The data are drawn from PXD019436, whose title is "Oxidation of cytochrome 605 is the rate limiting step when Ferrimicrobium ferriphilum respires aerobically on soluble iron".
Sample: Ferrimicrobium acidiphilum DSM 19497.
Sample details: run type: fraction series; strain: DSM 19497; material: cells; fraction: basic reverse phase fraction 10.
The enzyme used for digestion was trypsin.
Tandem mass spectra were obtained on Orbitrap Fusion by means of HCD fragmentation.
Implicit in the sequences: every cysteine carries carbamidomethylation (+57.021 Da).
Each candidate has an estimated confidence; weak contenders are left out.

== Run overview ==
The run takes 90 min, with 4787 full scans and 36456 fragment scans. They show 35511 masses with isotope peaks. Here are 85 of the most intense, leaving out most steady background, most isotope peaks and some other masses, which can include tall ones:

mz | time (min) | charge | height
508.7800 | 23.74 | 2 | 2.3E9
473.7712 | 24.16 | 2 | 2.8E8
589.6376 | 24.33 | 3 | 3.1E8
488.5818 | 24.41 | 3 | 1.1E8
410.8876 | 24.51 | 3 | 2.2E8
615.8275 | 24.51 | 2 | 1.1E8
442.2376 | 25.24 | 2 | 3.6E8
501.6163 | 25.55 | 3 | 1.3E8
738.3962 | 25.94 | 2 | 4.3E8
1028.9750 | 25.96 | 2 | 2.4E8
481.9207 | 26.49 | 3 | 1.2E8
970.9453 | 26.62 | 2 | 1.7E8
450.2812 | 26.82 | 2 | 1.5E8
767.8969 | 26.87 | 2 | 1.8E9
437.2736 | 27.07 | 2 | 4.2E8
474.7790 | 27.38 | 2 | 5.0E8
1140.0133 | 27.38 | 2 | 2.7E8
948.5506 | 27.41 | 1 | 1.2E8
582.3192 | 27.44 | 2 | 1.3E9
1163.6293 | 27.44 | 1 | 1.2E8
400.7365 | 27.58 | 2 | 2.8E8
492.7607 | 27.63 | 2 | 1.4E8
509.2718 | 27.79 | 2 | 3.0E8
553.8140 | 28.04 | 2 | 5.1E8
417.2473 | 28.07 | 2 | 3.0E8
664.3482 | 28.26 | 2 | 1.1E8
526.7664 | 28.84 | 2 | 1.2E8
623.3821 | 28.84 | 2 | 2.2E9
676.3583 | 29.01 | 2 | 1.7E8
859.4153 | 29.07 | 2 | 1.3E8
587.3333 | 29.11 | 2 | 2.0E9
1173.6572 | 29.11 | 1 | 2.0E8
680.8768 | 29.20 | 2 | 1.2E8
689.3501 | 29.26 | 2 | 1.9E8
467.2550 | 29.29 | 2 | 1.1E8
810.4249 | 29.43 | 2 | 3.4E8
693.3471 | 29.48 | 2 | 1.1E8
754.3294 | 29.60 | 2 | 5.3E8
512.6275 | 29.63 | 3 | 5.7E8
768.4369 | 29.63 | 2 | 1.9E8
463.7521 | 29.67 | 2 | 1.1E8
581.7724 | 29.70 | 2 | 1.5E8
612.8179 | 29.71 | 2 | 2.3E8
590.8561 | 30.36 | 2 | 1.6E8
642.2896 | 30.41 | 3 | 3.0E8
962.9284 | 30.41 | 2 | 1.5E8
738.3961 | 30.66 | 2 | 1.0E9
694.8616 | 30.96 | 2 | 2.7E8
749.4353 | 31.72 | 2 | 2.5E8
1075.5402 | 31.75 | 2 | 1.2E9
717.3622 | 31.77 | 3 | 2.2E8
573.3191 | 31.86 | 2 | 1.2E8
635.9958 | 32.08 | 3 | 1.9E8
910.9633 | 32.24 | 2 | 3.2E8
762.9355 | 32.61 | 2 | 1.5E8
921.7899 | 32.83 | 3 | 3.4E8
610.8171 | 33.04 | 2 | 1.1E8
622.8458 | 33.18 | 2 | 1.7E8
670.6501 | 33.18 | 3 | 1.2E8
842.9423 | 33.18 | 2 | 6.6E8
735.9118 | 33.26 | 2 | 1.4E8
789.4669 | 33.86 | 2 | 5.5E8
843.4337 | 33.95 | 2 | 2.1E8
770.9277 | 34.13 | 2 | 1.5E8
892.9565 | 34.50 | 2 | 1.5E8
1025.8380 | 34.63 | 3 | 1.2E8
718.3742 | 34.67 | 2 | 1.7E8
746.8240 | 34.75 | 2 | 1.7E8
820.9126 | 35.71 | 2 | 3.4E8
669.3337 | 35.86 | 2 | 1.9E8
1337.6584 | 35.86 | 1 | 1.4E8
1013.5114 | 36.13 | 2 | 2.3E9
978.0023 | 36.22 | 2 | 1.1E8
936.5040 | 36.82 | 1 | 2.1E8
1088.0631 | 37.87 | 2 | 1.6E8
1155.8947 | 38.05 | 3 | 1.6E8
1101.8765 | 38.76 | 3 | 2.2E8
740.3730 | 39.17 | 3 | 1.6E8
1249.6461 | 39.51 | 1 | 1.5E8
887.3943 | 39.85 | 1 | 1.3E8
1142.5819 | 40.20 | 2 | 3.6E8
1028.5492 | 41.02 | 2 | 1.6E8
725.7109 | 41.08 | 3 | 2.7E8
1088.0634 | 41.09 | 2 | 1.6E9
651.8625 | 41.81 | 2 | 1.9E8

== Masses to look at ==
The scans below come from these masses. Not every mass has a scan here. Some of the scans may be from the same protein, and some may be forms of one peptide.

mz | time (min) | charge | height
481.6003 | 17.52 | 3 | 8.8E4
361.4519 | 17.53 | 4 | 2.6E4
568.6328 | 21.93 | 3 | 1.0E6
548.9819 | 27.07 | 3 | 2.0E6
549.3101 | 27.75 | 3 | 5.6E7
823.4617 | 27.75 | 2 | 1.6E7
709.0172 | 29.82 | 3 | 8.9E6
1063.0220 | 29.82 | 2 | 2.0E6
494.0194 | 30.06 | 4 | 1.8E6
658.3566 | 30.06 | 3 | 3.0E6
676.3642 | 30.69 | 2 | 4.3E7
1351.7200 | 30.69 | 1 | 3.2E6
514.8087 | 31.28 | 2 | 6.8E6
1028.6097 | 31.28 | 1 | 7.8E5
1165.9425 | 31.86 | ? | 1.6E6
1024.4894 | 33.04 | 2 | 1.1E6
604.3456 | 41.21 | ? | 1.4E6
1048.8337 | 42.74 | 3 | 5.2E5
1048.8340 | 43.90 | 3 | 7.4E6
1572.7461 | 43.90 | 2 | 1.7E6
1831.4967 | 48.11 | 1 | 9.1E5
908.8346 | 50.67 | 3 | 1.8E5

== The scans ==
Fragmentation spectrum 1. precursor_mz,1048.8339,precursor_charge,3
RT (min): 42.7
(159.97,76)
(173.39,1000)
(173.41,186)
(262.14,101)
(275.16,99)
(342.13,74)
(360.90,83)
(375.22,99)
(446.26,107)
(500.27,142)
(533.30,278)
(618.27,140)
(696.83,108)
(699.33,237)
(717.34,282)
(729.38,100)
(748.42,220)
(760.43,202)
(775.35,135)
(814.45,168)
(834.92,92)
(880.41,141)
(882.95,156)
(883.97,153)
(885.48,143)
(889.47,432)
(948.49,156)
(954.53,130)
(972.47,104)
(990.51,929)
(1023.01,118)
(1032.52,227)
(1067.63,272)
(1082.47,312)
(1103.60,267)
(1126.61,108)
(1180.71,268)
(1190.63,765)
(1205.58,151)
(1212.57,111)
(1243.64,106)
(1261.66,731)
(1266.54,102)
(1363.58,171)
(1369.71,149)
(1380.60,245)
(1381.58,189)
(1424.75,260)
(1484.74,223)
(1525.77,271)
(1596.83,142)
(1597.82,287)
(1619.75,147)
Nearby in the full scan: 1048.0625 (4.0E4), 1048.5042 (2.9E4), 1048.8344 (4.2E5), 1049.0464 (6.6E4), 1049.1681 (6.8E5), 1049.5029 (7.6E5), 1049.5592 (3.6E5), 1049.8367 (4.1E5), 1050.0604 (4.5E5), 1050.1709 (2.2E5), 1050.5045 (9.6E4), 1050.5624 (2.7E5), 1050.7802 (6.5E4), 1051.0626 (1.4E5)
Interpretation: GSTISGDVYSDPSNPAATYASLTENLSALN(deam)K 0.99
Assigned peaks:
(159.97,76) "?"
(173.39,1000) "?"
(173.41,186) "?"
(262.14,101) "y2"
(275.16,99) "?"
(342.13,74) "?"
(360.90,83) "?"
(375.22,99) "y3"
(446.26,107) "y4"
(500.27,142) "?"
(533.30,278) "y5"
(618.27,140) "b7"
(696.83,108) "?"
(699.33,237) "b8-H2O"
(717.34,282) "b8"
(729.38,100) "?"
(748.42,220) "?"
(760.43,202) "y7"
(775.35,135) "?"
(814.45,168) "?"
(834.92,92) "?"
(880.41,141) "b9"
(882.95,156) "y17++"
(883.97,153) "?"
(885.48,143) "?"
(889.47,432) "y8"
(948.49,156) "?"
(954.53,130) "?"
(972.47,104) "?"
(990.51,929) "y9"
(1023.01,118) "y20-H2O++"
(1032.52,227) "?"
(1067.63,272) "?"
(1082.47,312) "b11"
(1103.60,267) "y10"
(1126.61,108) "?"
(1180.71,268) "?"
(1190.63,765) "y11"
(1205.58,151) "y23-H2O++"
(1212.57,111) "?"
(1243.64,106) "y12-H2O"
(1261.66,731) "y12"
(1266.54,102) "b13"
(1363.58,171) "b14-NH3"
(1369.71,149) "?"
(1380.60,245) "b14"
(1381.58,189) "?"
(1424.75,260) "y13"
(1484.74,223) "?"
(1525.77,271) "y14"
(1596.83,142) "y15"
(1597.82,287) "?"
(1619.75,147) "b17"

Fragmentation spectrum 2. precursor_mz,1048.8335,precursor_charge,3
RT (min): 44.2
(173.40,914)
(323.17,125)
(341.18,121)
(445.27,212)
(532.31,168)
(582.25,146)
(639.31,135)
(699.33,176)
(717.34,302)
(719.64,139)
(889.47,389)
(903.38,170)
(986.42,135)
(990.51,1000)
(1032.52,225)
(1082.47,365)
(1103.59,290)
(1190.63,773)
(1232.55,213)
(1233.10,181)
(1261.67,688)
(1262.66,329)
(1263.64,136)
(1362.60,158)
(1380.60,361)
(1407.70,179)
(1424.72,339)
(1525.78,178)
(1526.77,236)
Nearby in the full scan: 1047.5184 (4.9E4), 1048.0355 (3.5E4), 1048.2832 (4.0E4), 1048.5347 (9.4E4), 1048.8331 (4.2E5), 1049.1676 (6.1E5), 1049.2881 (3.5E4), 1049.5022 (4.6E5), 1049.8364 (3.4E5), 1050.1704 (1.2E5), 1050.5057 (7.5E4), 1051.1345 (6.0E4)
The same precursor as scan 1. A modification may sit on another residue here, which would move the fragments between the two sites. The peaks in common include scan 1's b14, y8, y9, y10, y11, y12, y13 and y14.
Interpretation: GSTISGDVYSDPSNPAATYASLTEN(deam)LSALNK 0.85
Assigned peaks:
(173.40,914) "?"
(323.17,125) "?"
(341.18,121) "b4-H2O"
(445.27,212) "y4"
(532.31,168) "y5"
(582.25,146) "?"
(639.31,135) "?"
(699.33,176) "b8-H2O"
(717.34,302) "b8"
(719.64,139) "?"
(889.47,389) "y8"
(903.38,170) "?"
(986.42,135) "?"
(990.51,1000) "y9"
(1032.52,225) "?"
(1082.47,365) "b11"
(1103.59,290) "y10"
(1190.63,773) "y11"
(1232.55,213) "?"
(1233.10,181) "?"
(1261.67,688) "y12"
(1262.66,329) "?"
(1263.64,136) "?"
(1362.60,158) "b14-H2O"
(1380.60,361) "b14"
(1407.70,179) "y13-NH3"
(1424.72,339) "y13"
(1525.78,178) "y14"
(1526.77,236) "y14 M+1"

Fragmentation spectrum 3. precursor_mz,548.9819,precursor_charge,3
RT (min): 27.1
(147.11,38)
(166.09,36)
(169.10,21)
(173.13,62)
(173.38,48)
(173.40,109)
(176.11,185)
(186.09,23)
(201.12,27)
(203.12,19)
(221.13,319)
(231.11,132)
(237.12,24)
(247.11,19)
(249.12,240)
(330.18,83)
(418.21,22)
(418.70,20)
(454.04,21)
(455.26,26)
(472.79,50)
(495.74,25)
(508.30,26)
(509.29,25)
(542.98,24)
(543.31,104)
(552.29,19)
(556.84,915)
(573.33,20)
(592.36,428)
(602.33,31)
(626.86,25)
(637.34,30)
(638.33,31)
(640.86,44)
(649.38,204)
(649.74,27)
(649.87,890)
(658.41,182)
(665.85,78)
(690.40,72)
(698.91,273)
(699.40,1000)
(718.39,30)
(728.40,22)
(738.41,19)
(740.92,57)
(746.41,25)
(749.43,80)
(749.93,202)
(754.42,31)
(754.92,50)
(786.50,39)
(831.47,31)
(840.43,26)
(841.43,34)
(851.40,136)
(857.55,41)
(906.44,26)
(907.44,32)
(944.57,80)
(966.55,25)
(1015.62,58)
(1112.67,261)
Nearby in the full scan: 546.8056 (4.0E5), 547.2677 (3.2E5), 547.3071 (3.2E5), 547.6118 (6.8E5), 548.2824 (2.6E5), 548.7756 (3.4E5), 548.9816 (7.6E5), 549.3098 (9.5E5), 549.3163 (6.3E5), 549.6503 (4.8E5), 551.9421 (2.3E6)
Interpretation: FTVNAPASAKPITSLK 0.99
Assigned peaks:
(147.11,38) "y1"
(166.09,36) "?"
(169.10,21) "int. AP"
(173.13,62) "int. TV-CO"
(173.38,48) "?"
(173.40,109) "?"
(176.11,185) "?"
(186.09,23) "int. NA"
(201.12,27) "int. TV"
(203.12,19) "?"
(221.13,319) "a2"
(231.11,132) "b2-H2O"
(237.12,24) "?"
(247.11,19) "?"
(249.12,240) "b2"
(330.18,83) "b3-H2O"
(418.21,22) "?"
(418.70,20) "?"
(454.04,21) "?"
(455.26,26) "int. PASAK"
(472.79,50) "y9++"
(495.74,25) "?"
(508.30,26) "?"
(509.29,25) "?"
(542.98,24) "precursor-H2O+++"
(543.31,104) "precursor-NH3+++"
(552.29,19) "?"
(556.84,915) "y11++"
(573.33,20) "?"
(592.36,428) "y12++"
(602.33,31) "?"
(626.86,25) "?"
(637.34,30) "?"
(638.33,31) "?"
(640.86,44) "?"
(649.38,204) "y13++"
(649.74,27) "?"
(649.87,890) "?"
(658.41,182) "y6"
(665.85,78) "?"
(690.40,72) "y14-NH3++"
(698.91,273) "y14++"
(699.40,1000) "?"
(718.39,30) "?"
(728.40,22) "?"
(738.41,19) "?"
(740.92,57) "b15-H2O++"
(746.41,25) "?"
(749.43,80) "y15++"
(749.93,202) "?"
(754.42,31) "?"
(754.92,50) "?"
(786.50,39) "y7"
(831.47,31) "?"
(840.43,26) "?"
(841.43,34) "b9-H2O"
(851.40,136) "?"
(857.55,41) "y8"
(906.44,26) "?"
(907.44,32) "?"
(944.57,80) "y9"
(966.55,25) "?"
(1015.62,58) "y10"
(1112.67,261) "y11"

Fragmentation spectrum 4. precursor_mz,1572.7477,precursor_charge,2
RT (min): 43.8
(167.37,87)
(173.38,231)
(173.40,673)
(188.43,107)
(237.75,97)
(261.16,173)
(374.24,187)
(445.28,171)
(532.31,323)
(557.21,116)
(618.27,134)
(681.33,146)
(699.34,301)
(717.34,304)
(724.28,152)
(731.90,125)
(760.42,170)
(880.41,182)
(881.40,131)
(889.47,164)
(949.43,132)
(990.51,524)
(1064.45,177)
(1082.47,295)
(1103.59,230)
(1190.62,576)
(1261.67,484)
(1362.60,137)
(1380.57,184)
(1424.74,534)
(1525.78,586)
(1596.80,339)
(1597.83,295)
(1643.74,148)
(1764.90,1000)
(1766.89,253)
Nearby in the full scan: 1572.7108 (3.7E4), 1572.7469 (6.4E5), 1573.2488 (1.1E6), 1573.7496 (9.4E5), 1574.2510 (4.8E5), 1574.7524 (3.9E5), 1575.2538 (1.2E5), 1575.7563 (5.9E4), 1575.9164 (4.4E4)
Same neutral mass as scan 1, in a different charge state. A modification may sit on another residue here, which would move the fragments between the two sites. Shared peaks include that scan's y8, y9, y10, y11, y12, y13, y14 and y15.
Interpretation: GSTISGDVYSDPSNPAATYASLTEN(deam)LSALNK 0.95
Assigned peaks:
(167.37,87) "?"
(173.38,231) "?"
(173.40,673) "?"
(188.43,107) "?"
(237.75,97) "?"
(261.16,173) "y2"
(374.24,187) "y3"
(445.28,171) "y4"
(532.31,323) "y5"
(557.21,116) "?"
(618.27,134) "b7"
(681.33,146) "?"
(699.34,301) "b8-H2O"
(717.34,304) "b8"
(724.28,152) "?"
(731.90,125) "?"
(760.42,170) "y7"
(880.41,182) "b9"
(881.40,131) "?"
(889.47,164) "y8"
(949.43,132) "b10-H2O"
(990.51,524) "y9"
(1064.45,177) "b11-H2O"
(1082.47,295) "b11"
(1103.59,230) "y10"
(1190.62,576) "y11"
(1261.67,484) "y12"
(1362.60,137) "b14-H2O"
(1380.57,184) "b14"
(1424.74,534) "y13"
(1525.78,586) "y14"
(1596.80,339) "y15"
(1597.83,295) "?"
(1643.74,148) "?"
(1764.90,1000) "y17"
(1766.89,253) "?"

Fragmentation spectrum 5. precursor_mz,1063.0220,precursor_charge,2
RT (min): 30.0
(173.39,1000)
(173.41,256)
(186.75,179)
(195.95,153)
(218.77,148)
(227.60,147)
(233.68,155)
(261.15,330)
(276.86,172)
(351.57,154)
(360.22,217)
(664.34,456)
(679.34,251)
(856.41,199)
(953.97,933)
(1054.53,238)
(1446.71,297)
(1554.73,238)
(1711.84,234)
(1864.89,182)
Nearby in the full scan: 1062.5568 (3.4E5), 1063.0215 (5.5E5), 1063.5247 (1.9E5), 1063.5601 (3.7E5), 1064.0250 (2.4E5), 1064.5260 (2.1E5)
Interpretation: AFPVGVTAGDRYPDMSTVNK 0.90
Assigned peaks:
(173.39,1000) "?"
(173.41,256) "?"
(186.75,179) "?"
(195.95,153) "?"
(218.77,148) "?"
(227.60,147) "?"
(233.68,155) "?"
(261.15,330) "y2"
(276.86,172) "?"
(351.57,154) "?"
(360.22,217) "y3"
(664.34,456) "?"
(679.34,251) "y6"
(856.41,199) "?"
(953.97,933) "y18++"
(1054.53,238) "precursor-NH3++"
(1446.71,297) "b14"
(1554.73,238) "y14"
(1711.84,234) "?"
(1864.89,182) "b18"

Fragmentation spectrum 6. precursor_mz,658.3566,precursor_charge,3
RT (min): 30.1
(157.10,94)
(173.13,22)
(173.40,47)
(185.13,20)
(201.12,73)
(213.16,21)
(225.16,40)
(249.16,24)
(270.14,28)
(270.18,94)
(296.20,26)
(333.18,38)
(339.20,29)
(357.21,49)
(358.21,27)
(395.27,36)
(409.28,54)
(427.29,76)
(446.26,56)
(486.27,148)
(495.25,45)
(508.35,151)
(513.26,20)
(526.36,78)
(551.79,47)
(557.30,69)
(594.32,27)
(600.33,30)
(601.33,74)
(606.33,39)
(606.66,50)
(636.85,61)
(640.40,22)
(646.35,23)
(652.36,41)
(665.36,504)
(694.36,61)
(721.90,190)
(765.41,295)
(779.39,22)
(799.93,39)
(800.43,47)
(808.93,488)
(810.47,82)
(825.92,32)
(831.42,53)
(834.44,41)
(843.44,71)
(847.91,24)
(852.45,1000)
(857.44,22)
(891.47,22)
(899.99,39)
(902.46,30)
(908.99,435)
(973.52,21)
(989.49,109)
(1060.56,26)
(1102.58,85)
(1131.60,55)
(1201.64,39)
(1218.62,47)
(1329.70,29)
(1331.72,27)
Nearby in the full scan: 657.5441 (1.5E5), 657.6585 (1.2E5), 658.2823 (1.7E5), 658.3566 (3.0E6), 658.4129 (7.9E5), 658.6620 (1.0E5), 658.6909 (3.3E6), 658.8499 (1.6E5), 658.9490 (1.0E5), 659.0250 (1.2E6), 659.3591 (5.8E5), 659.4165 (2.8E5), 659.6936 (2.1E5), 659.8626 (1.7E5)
Interpretation: GVLSSSLGAVLSAHHAPGNAK 0.99
Assigned peaks:
(157.10,94) "b2"
(173.13,22) "?"
(173.40,47) "?"
(185.13,20) "?"
(201.12,73) "y2-NH3"
(213.16,21) "int. VL"
(225.16,40) "?"
(249.16,24) "?"
(270.14,28) "?"
(270.18,94) "b3"
(296.20,26) "?"
(333.18,38) "?"
(339.20,29) "b4-H2O"
(357.21,49) "b4"
(358.21,27) "?"
(395.27,36) "?"
(409.28,54) "?"
(427.29,76) "?"
(446.26,56) "?"
(486.27,148) "y5"
(495.25,45) "y10++"
(508.35,151) "?"
(513.26,20) "b6-H2O"
(526.36,78) "?"
(551.79,47) "y11++"
(557.30,69) "y6"
(594.32,27) "?"
(600.33,30) "?"
(601.33,74) "y12++"
(606.33,39) "y19+++"
(606.66,50) "y19+++ M+1"
(636.85,61) "y13++"
(640.40,22) "?"
(646.35,23) "?"
(652.36,41) "precursor-H2O+++"
(665.36,504) "y14++"
(694.36,61) "y7"
(721.90,190) "y15++"
(765.41,295) "y16++"
(779.39,22) "?"
(799.93,39) "y17-H2O++"
(800.43,47) "y17-H2O++ M+1"
(808.93,488) "y17++"
(810.47,82) "?"
(825.92,32) "?"
(831.42,53) "y8"
(834.44,41) "?"
(843.44,71) "y18-H2O++"
(847.91,24) "?"
(852.45,1000) "y18++"
(857.44,22) "?"
(891.47,22) "?"
(899.99,39) "y19-H2O++"
(902.46,30) "y9"
(908.99,435) "y19++"
(973.52,21) "?"
(989.49,109) "y10"
(1060.56,26) "?"
(1102.58,85) "y11"
(1131.60,55) "?"
(1201.64,39) "y12"
(1218.62,47) "?"
(1329.70,29) "y14"
(1331.72,27) "?"

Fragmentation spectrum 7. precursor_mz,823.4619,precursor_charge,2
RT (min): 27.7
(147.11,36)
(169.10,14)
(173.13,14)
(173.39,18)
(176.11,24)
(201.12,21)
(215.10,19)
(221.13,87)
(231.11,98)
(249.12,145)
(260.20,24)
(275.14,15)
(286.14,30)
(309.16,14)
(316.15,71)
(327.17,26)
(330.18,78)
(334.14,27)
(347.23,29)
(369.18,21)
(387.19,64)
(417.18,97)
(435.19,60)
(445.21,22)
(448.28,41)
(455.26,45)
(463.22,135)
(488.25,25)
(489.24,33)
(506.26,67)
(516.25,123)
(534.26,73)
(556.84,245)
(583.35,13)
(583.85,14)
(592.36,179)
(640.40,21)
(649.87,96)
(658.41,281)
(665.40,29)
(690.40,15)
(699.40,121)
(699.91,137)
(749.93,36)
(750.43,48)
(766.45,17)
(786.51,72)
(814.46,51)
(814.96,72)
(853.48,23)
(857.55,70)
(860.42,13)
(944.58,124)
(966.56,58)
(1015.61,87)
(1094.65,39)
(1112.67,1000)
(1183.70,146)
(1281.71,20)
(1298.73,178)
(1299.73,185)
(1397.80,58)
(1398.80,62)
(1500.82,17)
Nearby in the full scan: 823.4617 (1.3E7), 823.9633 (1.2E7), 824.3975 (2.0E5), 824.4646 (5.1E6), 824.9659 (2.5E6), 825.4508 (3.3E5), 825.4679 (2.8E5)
Against scan 3, the neutral mass is about 0.99 Da heavier. The peaks in common include that scan's y6, y7, y8, y9, y10, y11, y11++ and y12++. Shifted by that mass, divided by the ion's charge: that scan's y13++ to 649.87, y14++ to 699.40, y15++ to 749.93.
Interpretation: FTVN(deam)APASAKPITSLK 0.99
Assigned peaks:
(147.11,36) "y1"
(169.10,14) "int. AP"
(173.13,14) "int. TV-CO"
(173.39,18) "?"
(176.11,24) "?"
(201.12,21) "int. TV"
(215.10,19) "int. VN(deam)"
(221.13,87) "a2"
(231.11,98) "b2-H2O"
(249.12,145) "b2"
(260.20,24) "y2"
(275.14,15) "?"
(286.14,30) "int. VN(deam)A"
(309.16,14) "?"
(316.15,71) "int. TVN(deam)"
(327.17,26) "int. APAS"
(330.18,78) "b3-H2O"
(334.14,27) "?"
(347.23,29) "y3"
(369.18,21) "?"
(387.19,64) "int. TVN(deam)A"
(417.18,97) "?"
(435.19,60) "?"
(445.21,22) "b4-H2O"
(448.28,41) "y4"
(455.26,45) "int. PASAK"
(463.22,135) "b4"
(488.25,25) "?"
(489.24,33) "?"
(506.26,67) "a5"
(516.25,123) "b5-H2O"
(534.26,73) "b5"
(556.84,245) "y11++"
(583.35,13) "y12-H2O++"
(583.85,14) "y12-H2O++ M+1"
(592.36,179) "y12++"
(640.40,21) "y6-H2O"
(649.87,96) "y13++"
(658.41,281) "y6"
(665.40,29) "?"
(690.40,15) "y14-H2O++"
(699.40,121) "y14++"
(699.91,137) "y14++ M+1"
(749.93,36) "y15++"
(750.43,48) "y15++ M+1"
(766.45,17) "?"
(786.51,72) "y7"
(814.46,51) "precursor-H2O++"
(814.96,72) "precursor-H2O++ M+1"
(853.48,23) "?"
(857.55,70) "y8"
(860.42,13) "b9"
(944.58,124) "y9"
(966.56,58) "?"
(1015.61,87) "y10"
(1094.65,39) "y11-H2O"
(1112.67,1000) "y11"
(1183.70,146) "y12"
(1281.71,20) "?"
(1298.73,178) "y13"
(1299.73,185) "y13 M+1"
(1397.80,58) "y14"
(1398.80,62) "y14 M+1"
(1500.82,17) "?"

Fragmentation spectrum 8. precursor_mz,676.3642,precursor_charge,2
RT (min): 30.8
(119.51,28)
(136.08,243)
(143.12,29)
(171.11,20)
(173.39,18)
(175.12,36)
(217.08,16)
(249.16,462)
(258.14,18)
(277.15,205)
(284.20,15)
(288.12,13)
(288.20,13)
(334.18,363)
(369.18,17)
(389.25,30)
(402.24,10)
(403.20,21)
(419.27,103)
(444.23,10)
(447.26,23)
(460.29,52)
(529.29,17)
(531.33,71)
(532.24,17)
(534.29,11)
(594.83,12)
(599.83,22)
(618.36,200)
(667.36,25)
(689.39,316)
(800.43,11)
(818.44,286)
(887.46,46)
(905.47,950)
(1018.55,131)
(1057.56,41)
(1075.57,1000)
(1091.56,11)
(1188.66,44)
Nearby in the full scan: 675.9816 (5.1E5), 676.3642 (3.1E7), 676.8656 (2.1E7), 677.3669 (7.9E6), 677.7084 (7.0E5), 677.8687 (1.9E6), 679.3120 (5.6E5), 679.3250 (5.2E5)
Interpretation: YLGLSEASAATIR 0.99
Assigned peaks:
(119.51,28) "?"
(136.08,243) "imm(Y)"
(143.12,29) "int. LG-CO"
(171.11,20) "int. LG"
(173.39,18) "?"
(175.12,36) "y1"
(217.08,16) "int. SE"
(249.16,462) "a2"
(258.14,18) "int. GLS"
(277.15,205) "b2"
(284.20,15) "int. LGL"
(288.12,13) "int. SEA"
(288.20,13) "y2"
(334.18,363) "b3"
(369.18,17) "?"
(389.25,30) "y3"
(402.24,10) "?"
(403.20,21) "?"
(419.27,103) "a4"
(444.23,10) "y9-H2O++"
(447.26,23) "b4"
(460.29,52) "y4"
(529.29,17) "y11-H2O++"
(531.33,71) "y5"
(532.24,17) "?"
(534.29,11) "b5"
(594.83,12) "y12++"
(599.83,22) "?"
(618.36,200) "y6"
(667.36,25) "precursor-H2O++"
(689.39,316) "y7"
(800.43,11) "y8-H2O"
(818.44,286) "y8"
(887.46,46) "y9-H2O"
(905.47,950) "y9"
(1018.55,131) "y10"
(1057.56,41) "y11-H2O"
(1075.57,1000) "y11"
(1091.56,11) "?"
(1188.66,44) "y12"

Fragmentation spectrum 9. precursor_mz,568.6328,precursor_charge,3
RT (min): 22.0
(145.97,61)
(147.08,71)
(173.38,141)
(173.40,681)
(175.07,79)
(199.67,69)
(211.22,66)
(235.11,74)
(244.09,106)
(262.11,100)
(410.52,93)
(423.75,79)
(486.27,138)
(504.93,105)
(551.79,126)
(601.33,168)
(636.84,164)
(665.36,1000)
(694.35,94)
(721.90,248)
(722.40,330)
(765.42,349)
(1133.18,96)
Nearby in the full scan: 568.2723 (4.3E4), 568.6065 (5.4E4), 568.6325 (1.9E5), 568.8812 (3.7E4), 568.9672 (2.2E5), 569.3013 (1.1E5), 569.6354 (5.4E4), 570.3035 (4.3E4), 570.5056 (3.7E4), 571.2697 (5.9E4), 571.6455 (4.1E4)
Compared with scan 6, this peptide measures about 269.17 Da lighter. Recurring here: scan 6's y5, y11++, y12++, y13++, y14++, y15++ and y16++.
Interpretation: SSSLGAVLSAHHAPGNAK 0.90
Assigned peaks:
(145.97,61) "?"
(147.08,71) "a2"
(173.38,141) "?"
(173.40,681) "?"
(175.07,79) "b2"
(199.67,69) "?"
(211.22,66) "?"
(235.11,74) "?"
(244.09,106) "b3-H2O"
(262.11,100) "b3"
(410.52,93) "?"
(423.75,79) "?"
(486.27,138) "y5"
(504.93,105) "?"
(551.79,126) "y11++"
(601.33,168) "y12++"
(636.84,164) "y13++"
(665.36,1000) "y14++"
(694.35,94) "?"
(721.90,248) "y15++"
(722.40,330) "y15++ M+1"
(765.42,349) "y16++"
(1133.18,96) "?"

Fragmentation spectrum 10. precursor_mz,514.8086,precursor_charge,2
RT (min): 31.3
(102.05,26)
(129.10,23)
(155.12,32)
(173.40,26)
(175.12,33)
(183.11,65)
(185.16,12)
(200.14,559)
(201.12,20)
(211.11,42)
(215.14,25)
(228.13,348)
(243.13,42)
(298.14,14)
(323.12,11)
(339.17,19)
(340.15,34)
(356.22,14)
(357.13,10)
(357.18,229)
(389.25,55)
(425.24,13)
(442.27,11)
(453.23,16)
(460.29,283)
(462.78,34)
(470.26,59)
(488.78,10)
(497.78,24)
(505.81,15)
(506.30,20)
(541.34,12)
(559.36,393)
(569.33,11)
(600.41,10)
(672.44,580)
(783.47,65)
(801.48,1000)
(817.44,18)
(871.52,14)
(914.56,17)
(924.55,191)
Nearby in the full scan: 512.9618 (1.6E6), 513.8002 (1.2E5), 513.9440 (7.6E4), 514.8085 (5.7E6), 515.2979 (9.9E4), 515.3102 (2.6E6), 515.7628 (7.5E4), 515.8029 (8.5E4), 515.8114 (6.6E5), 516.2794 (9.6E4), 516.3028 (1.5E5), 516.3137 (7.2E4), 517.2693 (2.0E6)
Interpretation: NLELVATIR 0.99
Assigned peaks:
(102.05,26) "imm(E)"
(129.10,23) "?"
(155.12,32) "?"
(173.40,26) "?"
(175.12,33) "y1"
(183.11,65) "?"
(185.16,12) "?"
(200.14,559) "a2"
(201.12,20) "?"
(211.11,42) "b2-NH3"
(215.14,25) "int. TI"
(228.13,348) "b2"
(243.13,42) "int. LE"
(298.14,14) "?"
(323.12,11) "?"
(339.17,19) "b3-H2O"
(340.15,34) "b3-NH3"
(356.22,14) "int. LEL"
(357.13,10) "?"
(357.18,229) "b3"
(389.25,55) "y3"
(425.24,13) "?"
(442.27,11) "a4"
(453.23,16) "b4-NH3"
(460.29,283) "y4"
(462.78,34) "?"
(470.26,59) "b4"
(488.78,10) "?"
(497.78,24) "?"
(505.81,15) "precursor-H2O++"
(506.30,20) "precursor-NH3++"
(541.34,12) "a5"
(559.36,393) "y5"
(569.33,11) "b5"
(600.41,10) "?"
(672.44,580) "y6"
(783.47,65) "y7-H2O"
(801.48,1000) "y7"
(817.44,18) "?"
(871.52,14) "?"
(914.56,17) "y8"
(924.55,191) "?"

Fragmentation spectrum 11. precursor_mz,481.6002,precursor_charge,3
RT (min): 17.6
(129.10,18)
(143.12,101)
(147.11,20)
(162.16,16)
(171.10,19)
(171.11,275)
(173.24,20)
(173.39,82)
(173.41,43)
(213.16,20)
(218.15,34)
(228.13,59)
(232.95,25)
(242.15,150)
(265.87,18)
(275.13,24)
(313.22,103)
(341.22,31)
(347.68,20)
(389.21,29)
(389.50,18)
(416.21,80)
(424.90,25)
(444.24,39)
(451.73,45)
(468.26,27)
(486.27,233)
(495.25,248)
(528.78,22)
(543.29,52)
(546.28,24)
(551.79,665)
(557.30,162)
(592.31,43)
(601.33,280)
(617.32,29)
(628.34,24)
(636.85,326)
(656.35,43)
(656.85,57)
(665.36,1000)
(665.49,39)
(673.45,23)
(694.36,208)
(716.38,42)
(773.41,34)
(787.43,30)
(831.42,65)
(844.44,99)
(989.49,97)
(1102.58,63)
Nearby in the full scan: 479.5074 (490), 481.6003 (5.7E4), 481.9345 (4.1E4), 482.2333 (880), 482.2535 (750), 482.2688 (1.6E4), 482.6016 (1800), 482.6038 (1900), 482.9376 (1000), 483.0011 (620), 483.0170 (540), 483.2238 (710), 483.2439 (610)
Relative to scan 9, the neutral mass is about 261.10 Da lighter. The peaks in common include scan 9's y5, y11++, y12++, y13++ and y14++.
Interpretation: LGAVLSAHHAPGNAK 0.99
Assigned peaks:
(129.10,18) "y1-H2O"
(143.12,101) "a2"
(147.11,20) "y1"
(162.16,16) "?"
(171.10,19) "?"
(171.11,275) "b2"
(173.24,20) "?"
(173.39,82) "?"
(173.41,43) "?"
(213.16,20) "int. VL"
(218.15,34) "y2"
(228.13,59) "int. GAV"
(232.95,25) "?"
(242.15,150) "b3"
(265.87,18) "?"
(275.13,24) "int. HH"
(313.22,103) "a4"
(341.22,31) "b4"
(347.68,20) "y7++"
(389.21,29) "y4"
(389.50,18) "?"
(416.21,80) "y8++"
(424.90,25) "?"
(444.24,39) "?"
(451.73,45) "y9++"
(468.26,27) "?"
(486.27,233) "y5"
(495.25,248) "y10++"
(528.78,22) "?"
(543.29,52) "?"
(546.28,24) "?"
(551.79,665) "y11++"
(557.30,162) "y6"
(592.31,43) "?"
(601.33,280) "y12++"
(617.32,29) "?"
(628.34,24) "y13-NH3++"
(636.85,326) "y13++"
(656.35,43) "y14-H2O++"
(656.85,57) "y14-NH3++"
(665.36,1000) "y14++"
(665.49,39) "?"
(673.45,23) "?"
(694.36,208) "y7"
(716.38,42) "?"
(773.41,34) "?"
(787.43,30) "?"
(831.42,65) "y8"
(844.44,99) "?"
(989.49,97) "y10"
(1102.58,63) "y11"

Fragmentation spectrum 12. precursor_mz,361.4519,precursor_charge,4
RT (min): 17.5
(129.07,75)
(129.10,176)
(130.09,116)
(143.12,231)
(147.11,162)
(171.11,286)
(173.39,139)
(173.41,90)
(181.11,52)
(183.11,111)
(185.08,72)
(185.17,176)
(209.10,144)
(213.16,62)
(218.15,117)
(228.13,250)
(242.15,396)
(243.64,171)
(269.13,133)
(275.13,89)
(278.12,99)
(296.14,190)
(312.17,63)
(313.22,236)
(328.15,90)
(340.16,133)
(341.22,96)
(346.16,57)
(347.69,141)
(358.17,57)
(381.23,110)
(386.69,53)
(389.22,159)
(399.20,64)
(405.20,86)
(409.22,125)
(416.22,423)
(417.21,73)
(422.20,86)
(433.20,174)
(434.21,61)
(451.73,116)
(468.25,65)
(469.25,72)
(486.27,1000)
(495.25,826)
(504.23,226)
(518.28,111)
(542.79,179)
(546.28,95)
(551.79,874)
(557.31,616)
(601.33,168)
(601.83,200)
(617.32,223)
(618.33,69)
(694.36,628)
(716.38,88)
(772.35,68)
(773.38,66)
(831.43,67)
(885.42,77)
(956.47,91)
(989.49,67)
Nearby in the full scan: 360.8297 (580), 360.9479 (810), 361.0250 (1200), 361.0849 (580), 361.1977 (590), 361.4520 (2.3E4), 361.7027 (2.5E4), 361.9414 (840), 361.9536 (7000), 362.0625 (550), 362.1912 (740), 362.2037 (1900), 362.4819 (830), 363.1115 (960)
Same neutral mass as scan 11, at another charge and at about the same time. Recurring here: that scan's y7++, y8, y8++, y9++, y10, y10++, y11++ and y12++.
Interpretation: LGAVLSAHHAPGNAK 0.99
Assigned peaks:
(129.07,75) "int. GA"
(129.10,176) "y1-H2O"
(130.09,116) "y1-NH3"
(143.12,231) "a2"
(147.11,162) "y1"
(171.11,286) "b2"
(173.39,139) "?"
(173.41,90) "?"
(181.11,52) "int. AH-CO"
(183.11,111) "?"
(185.08,72) "?"
(185.17,176) "int. VL-CO"
(209.10,144) "int. AH"
(213.16,62) "int. VL"
(218.15,117) "y2"
(228.13,250) "int. GAV"
(242.15,396) "b3"
(243.64,171) "y5++"
(269.13,133) "int. PGN"
(275.13,89) "int. HH"
(278.12,99) "int. SAH-H2O"
(296.14,190) "int. SAH"
(312.17,63) "?"
(313.22,236) "a4"
(328.15,90) "?"
(340.16,133) "int. APGN"
(341.22,96) "b4"
(346.16,57) "int. AHH"
(347.69,141) "y7++"
(358.17,57) "?"
(381.23,110) "?"
(386.69,53) "?"
(389.22,159) "y4"
(399.20,64) "?"
(405.20,86) "?"
(409.22,125) "b13+++"
(416.22,423) "y8++"
(417.21,73) "?"
(422.20,86) "?"
(433.20,174) "int. SAHH"
(434.21,61) "?"
(451.73,116) "y9++"
(468.25,65) "?"
(469.25,72) "y5-NH3"
(486.27,1000) "y5"
(495.25,826) "y10++"
(504.23,226) "?"
(518.28,111) "?"
(542.79,179) "y11-H2O++"
(546.28,95) "?"
(551.79,874) "y11++"
(557.31,616) "y6"
(601.33,168) "y12++"
(601.83,200) "y12++ M+1"
(617.32,223) "?"
(618.33,69) "?"
(694.36,628) "y7"
(716.38,88) "?"
(772.35,68) "?"
(773.38,66) "?"
(831.43,67) "y8"
(885.42,77) "?"
(956.47,91) "?"
(989.49,67) "y10"

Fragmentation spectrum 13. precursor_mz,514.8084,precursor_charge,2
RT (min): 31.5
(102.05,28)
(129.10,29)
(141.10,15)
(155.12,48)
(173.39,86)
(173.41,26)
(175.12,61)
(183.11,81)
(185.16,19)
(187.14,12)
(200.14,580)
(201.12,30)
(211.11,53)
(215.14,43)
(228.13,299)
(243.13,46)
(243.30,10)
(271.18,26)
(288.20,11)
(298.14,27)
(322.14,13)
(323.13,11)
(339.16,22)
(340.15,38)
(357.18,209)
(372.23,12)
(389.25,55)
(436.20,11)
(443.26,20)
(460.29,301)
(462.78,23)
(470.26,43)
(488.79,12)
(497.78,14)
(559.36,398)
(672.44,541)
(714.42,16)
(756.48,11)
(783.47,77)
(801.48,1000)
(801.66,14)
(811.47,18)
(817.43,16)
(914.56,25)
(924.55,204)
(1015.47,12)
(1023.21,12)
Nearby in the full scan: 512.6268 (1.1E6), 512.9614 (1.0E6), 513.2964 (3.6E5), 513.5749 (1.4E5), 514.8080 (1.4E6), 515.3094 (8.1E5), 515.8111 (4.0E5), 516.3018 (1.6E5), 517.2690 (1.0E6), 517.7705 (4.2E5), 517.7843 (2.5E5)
Same precursor as scan 10 and at about the same time. The peaks in common include that scan's b4, y1, y3, y4, y5, y6, y7 and y8.
Interpretation: NLELVATIR 0.99
Assigned peaks:
(102.05,28) "imm(E)"
(129.10,29) "?"
(141.10,15) "?"
(155.12,48) "?"
(173.39,86) "?"
(173.41,26) "?"
(175.12,61) "y1"
(183.11,81) "?"
(185.16,19) "?"
(187.14,12) "int. TI-CO"
(200.14,580) "a2"
(201.12,30) "?"
(211.11,53) "b2-NH3"
(215.14,43) "int. TI"
(228.13,299) "b2"
(243.13,46) "int. LE"
(243.30,10) "?"
(271.18,26) "y2-NH3"
(288.20,11) "y2"
(298.14,27) "?"
(322.14,13) "?"
(323.13,11) "?"
(339.16,22) "b3-H2O"
(340.15,38) "b3-NH3"
(357.18,209) "b3"
(372.23,12) "y3-NH3"
(389.25,55) "y3"
(436.20,11) "?"
(443.26,20) "y4-NH3"
(460.29,301) "y4"
(462.78,23) "?"
(470.26,43) "b4"
(488.79,12) "?"
(497.78,14) "?"
(559.36,398) "y5"
(672.44,541) "y6"
(714.42,16) "?"
(756.48,11) "?"
(783.47,77) "y7-H2O"
(801.48,1000) "y7"
(801.66,14) "?"
(811.47,18) "?"
(817.43,16) "?"
(914.56,25) "y8"
(924.55,204) "?"
(1015.47,12) "?"
(1023.21,12) "?"

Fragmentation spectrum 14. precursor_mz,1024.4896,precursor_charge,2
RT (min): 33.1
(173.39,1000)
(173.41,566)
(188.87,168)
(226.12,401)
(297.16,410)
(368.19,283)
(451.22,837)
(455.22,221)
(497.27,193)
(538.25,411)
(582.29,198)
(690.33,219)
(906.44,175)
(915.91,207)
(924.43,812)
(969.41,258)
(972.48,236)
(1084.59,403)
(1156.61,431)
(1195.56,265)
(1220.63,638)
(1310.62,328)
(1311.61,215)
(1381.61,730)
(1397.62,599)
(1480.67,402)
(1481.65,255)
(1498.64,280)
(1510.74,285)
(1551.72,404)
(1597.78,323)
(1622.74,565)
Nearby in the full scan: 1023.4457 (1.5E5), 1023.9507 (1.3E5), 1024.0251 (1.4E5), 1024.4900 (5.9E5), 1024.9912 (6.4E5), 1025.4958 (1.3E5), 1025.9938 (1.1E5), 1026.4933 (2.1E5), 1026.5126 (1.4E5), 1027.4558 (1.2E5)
Interpretation: ISPQAAVDASYHAAGASPTSF 0.90
Assigned peaks:
(173.39,1000) "?"
(173.41,566) "?"
(188.87,168) "?"
(226.12,401) "int. PQ"
(297.16,410) "int. PQA"
(368.19,283) "int. PQAA"
(451.22,837) "y4"
(455.22,221) "?"
(497.27,193) "b5"
(538.25,411) "y5"
(582.29,198) "int. PQAAVD"
(690.33,219) "?"
(906.44,175) "?"
(915.91,207) "y19-NH3++"
(924.43,812) "y19++"
(969.41,258) "?"
(972.48,236) "?"
(1084.59,403) "?"
(1156.61,431) "?"
(1195.56,265) "y12"
(1220.63,638) "?"
(1310.62,328) "?"
(1311.61,215) "b13"
(1381.61,730) "y14"
(1397.62,599) "?"
(1480.67,402) "y15"
(1481.65,255) "?"
(1498.64,280) "?"
(1510.74,285) "b16"
(1551.72,404) "y16"
(1597.78,323) "b17"
(1622.74,565) "y17"

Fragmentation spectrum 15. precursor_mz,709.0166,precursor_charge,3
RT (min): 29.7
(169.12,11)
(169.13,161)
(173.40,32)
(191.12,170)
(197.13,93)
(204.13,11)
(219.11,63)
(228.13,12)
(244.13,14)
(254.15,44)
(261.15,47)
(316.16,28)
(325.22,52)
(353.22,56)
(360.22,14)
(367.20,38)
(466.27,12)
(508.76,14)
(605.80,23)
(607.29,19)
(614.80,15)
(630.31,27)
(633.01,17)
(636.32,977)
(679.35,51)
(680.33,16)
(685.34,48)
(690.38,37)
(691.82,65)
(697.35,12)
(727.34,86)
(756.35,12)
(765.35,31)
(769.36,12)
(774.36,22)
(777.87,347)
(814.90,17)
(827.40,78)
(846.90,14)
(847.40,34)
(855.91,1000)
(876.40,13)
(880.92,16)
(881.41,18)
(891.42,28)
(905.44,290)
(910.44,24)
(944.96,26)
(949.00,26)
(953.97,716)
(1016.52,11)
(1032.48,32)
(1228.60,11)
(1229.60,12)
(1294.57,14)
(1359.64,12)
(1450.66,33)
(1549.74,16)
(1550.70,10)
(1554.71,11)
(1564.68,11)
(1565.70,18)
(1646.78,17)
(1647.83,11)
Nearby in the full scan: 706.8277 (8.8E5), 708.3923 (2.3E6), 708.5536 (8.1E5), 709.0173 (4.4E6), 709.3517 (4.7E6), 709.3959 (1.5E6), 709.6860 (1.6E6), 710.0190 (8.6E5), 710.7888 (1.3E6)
The same neutral mass as scan 5, in a different charge state and at about the same time. Shared peaks include that scan's y2, y3, y6, y14 and y18++.
Interpretation: AFPVGVTAGDRYPDMSTVNK 0.99
Assigned peaks:
(169.12,11) "?"
(169.13,161) "int. PV-CO"
(173.40,32) "?"
(191.12,170) "a2"
(197.13,93) "int. PV"
(204.13,11) "?"
(219.11,63) "b2"
(228.13,12) "?"
(244.13,14) "y2-NH3"
(254.15,44) "int. PVG"
(261.15,47) "y2"
(316.16,28) "b3"
(325.22,52) "?"
(353.22,56) "int. PVGV"
(360.22,14) "y3"
(367.20,38) "?"
(466.27,12) "?"
(508.76,14) "?"
(605.80,23) "y10++"
(607.29,19) "?"
(614.80,15) "?"
(630.31,27) "?"
(633.01,17) "?"
(636.32,977) "y18+++"
(679.35,51) "y6"
(680.33,16) "?"
(685.34,48) "y19+++"
(690.38,37) "?"
(691.82,65) "y12++"
(697.35,12) "?"
(727.34,86) "y13++"
(756.35,12) "?"
(765.35,31) "?"
(769.36,12) "?"
(774.36,22) "?"
(777.87,347) "y14++"
(814.90,17) "?"
(827.40,78) "y15++"
(846.90,14) "y16-H2O++"
(847.40,34) "y16-NH3++"
(855.91,1000) "y16++"
(876.40,13) "?"
(880.92,16) "?"
(881.41,18) "?"
(891.42,28) "y8"
(905.44,290) "y17++"
(910.44,24) "?"
(944.96,26) "y18-H2O++"
(949.00,26) "?"
(953.97,716) "y18++"
(1016.52,11) "?"
(1032.48,32) "?"
(1228.60,11) "?"
(1229.60,12) "?"
(1294.57,14) "?"
(1359.64,12) "?"
(1450.66,33) "?"
(1549.74,16) "?"
(1550.70,10) "?"
(1554.71,11) "y14"
(1564.68,11) "?"
(1565.70,18) "?"
(1646.78,17) "b16-H2O"
(1647.83,11) "?"

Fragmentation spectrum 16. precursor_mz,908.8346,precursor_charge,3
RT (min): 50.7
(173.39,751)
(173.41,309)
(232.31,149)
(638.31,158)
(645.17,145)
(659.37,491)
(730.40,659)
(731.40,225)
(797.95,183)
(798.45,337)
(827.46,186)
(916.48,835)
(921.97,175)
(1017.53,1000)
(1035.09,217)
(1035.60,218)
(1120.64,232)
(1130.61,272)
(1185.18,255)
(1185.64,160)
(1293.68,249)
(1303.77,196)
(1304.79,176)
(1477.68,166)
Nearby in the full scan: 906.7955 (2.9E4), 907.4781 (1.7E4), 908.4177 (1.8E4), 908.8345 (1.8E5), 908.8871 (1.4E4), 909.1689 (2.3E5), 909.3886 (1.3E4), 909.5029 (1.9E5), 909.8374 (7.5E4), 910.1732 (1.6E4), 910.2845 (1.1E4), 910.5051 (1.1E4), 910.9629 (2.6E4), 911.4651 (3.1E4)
Interpretation: EVQEGLLKPLPVQYLTWAWNALR 0.90
Assigned peaks:
(173.39,751) "?"
(173.41,309) "?"
(232.31,149) "?"
(638.31,158) "?"
(645.17,145) "?"
(659.37,491) "y5"
(730.40,659) "y6"
(731.40,225) "?"
(797.95,183) "b14++"
(798.45,337) "b14++ M+1"
(827.46,186) "?"
(916.48,835) "y7"
(921.97,175) "?"
(1017.53,1000) "y8"
(1035.09,217) "y17++"
(1035.60,218) "?"
(1120.64,232) "?"
(1130.61,272) "y9"
(1185.18,255) "?"
(1185.64,160) "?"
(1293.68,249) "y10"
(1303.77,196) "b12"
(1304.79,176) "?"
(1477.68,166) "?"

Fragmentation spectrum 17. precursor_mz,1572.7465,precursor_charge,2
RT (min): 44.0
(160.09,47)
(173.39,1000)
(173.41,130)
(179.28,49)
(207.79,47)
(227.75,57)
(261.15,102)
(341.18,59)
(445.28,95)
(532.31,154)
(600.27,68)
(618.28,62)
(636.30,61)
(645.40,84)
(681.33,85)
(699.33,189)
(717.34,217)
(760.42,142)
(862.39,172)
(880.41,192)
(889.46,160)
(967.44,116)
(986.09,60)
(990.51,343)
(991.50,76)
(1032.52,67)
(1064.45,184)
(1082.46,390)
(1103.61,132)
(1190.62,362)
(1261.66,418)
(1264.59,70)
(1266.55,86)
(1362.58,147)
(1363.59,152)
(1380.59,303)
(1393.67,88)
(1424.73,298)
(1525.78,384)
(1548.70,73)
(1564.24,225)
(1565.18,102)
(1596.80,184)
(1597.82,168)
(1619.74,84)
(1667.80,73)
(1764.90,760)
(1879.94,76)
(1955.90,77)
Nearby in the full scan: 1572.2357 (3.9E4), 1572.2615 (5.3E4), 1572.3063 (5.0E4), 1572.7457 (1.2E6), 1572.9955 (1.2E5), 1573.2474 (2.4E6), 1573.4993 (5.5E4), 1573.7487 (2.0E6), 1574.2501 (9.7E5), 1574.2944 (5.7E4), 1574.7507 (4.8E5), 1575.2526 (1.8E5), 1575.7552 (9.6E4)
Same neutral mass as scan 2, in a different charge state and at about the same time. The peaks in common include that scan's y5, y8, y9, y10, y11, y12, y13 and y14.
Interpretation: GSTISGDVYSDPSNPAATYASLTEN(deam)LSALNK 0.99
Assigned peaks:
(160.09,47) "?"
(173.39,1000) "?"
(173.41,130) "?"
(179.28,49) "?"
(207.79,47) "?"
(227.75,57) "?"
(261.15,102) "y2"
(341.18,59) "b4-H2O"
(445.28,95) "y4"
(532.31,154) "y5"
(600.27,68) "b7-H2O"
(618.28,62) "b7"
(636.30,61) "?"
(645.40,84) "y6"
(681.33,85) "?"
(699.33,189) "b8-H2O"
(717.34,217) "b8"
(760.42,142) "y7"
(862.39,172) "b9-H2O"
(880.41,192) "b9"
(889.46,160) "y8"
(967.44,116) "b10"
(986.09,60) "?"
(990.51,343) "y9"
(991.50,76) "?"
(1032.52,67) "?"
(1064.45,184) "b11-H2O"
(1082.46,390) "b11"
(1103.61,132) "y10"
(1190.62,362) "y11"
(1261.66,418) "y12"
(1264.59,70) "?"
(1266.55,86) "b13"
(1362.58,147) "b14-H2O"
(1363.59,152) "b14-H2O M+1"
(1380.59,303) "b14"
(1393.67,88) "y27++"
(1424.73,298) "y13"
(1525.78,384) "y14"
(1548.70,73) "b16"
(1564.24,225) "precursor-NH3++"
(1565.18,102) "?"
(1596.80,184) "y15"
(1597.82,168) "?"
(1619.74,84) "b17"
(1667.80,73) "?"
(1764.90,760) "y17"
(1879.94,76) "?"
(1955.90,77) "?"

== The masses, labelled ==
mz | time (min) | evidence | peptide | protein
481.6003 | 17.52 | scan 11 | LGAVLSAHHAPGNAK | Lipoprotein (A0A0D8FT10)
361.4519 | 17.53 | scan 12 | LGAVLSAHHAPGNAK | Lipoprotein (A0A0D8FT10)
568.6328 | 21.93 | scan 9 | SSSLGAVLSAHHAPGNAK | Lipoprotein (A0A0D8FT10)
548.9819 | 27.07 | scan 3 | FTVNAPASAKPITSLK | Lipoprotein (A0A0D8FT10)
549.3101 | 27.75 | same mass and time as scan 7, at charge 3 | FTVN(deam)APASAKPITSLK | Lipoprotein (A0A0D8FT10)
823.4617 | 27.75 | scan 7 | FTVN(deam)APASAKPITSLK | Lipoprotein (A0A0D8FT10)
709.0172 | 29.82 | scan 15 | AFPVGVTAGDRYPDMSTVNK | yhdN3
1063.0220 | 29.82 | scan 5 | AFPVGVTAGDRYPDMSTVNK | yhdN3
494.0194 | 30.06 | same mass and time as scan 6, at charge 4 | GVLSSSLGAVLSAHHAPGNAK | Lipoprotein (A0A0D8FT10)
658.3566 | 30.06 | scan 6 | GVLSSSLGAVLSAHHAPGNAK | Lipoprotein (A0A0D8FT10)
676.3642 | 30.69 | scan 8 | YLGLSEASAATIR | yhdN3
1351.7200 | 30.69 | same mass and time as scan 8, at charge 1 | YLGLSEASAATIR | yhdN3
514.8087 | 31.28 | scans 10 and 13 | NLELVATIR | yhdN3
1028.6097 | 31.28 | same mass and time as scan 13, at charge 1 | NLELVATIR | yhdN3
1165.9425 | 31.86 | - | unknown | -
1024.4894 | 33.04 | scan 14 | ISPQAAVDASYHAAGASPTSF | Lipoprotein (A0A0D8FT10)
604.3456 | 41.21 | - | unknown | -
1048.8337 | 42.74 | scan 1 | GSTISGDVYSDPSNPAATYASLTENLSALN(deam)K | Lipoprotein (A0A0D8FT10)
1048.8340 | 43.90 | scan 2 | GSTISGDVYSDPSNPAATYASLTEN(deam)LSALNK | Lipoprotein (A0A0D8FT10)
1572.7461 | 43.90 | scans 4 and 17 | GSTISGDVYSDPSNPAATYASLTEN(deam)LSALNK | Lipoprotein (A0A0D8FT10)
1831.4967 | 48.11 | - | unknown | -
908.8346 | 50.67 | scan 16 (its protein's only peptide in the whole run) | EVQEGLLKPLPVQYLTWAWNALR | dppB1 (rests on one peptide)

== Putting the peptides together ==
- Scans 1, 2, 3, 4, 6, 7, 9, 11, 12, 14 and 17: 6 peptides of Lipoprotein (FEAC_17750, A0A0D8FT10). These scans cover residues 44-64, 81-111, 219-239 and 290-305 of its 307 residues.
- Scans 5, 8, 10, 13 and 15: 3 peptides of General stress protein 69 (yhdN3, A0A0D8FR33). These scans cover residues 150-162, 240-248 and 307-326 of its 326 residues.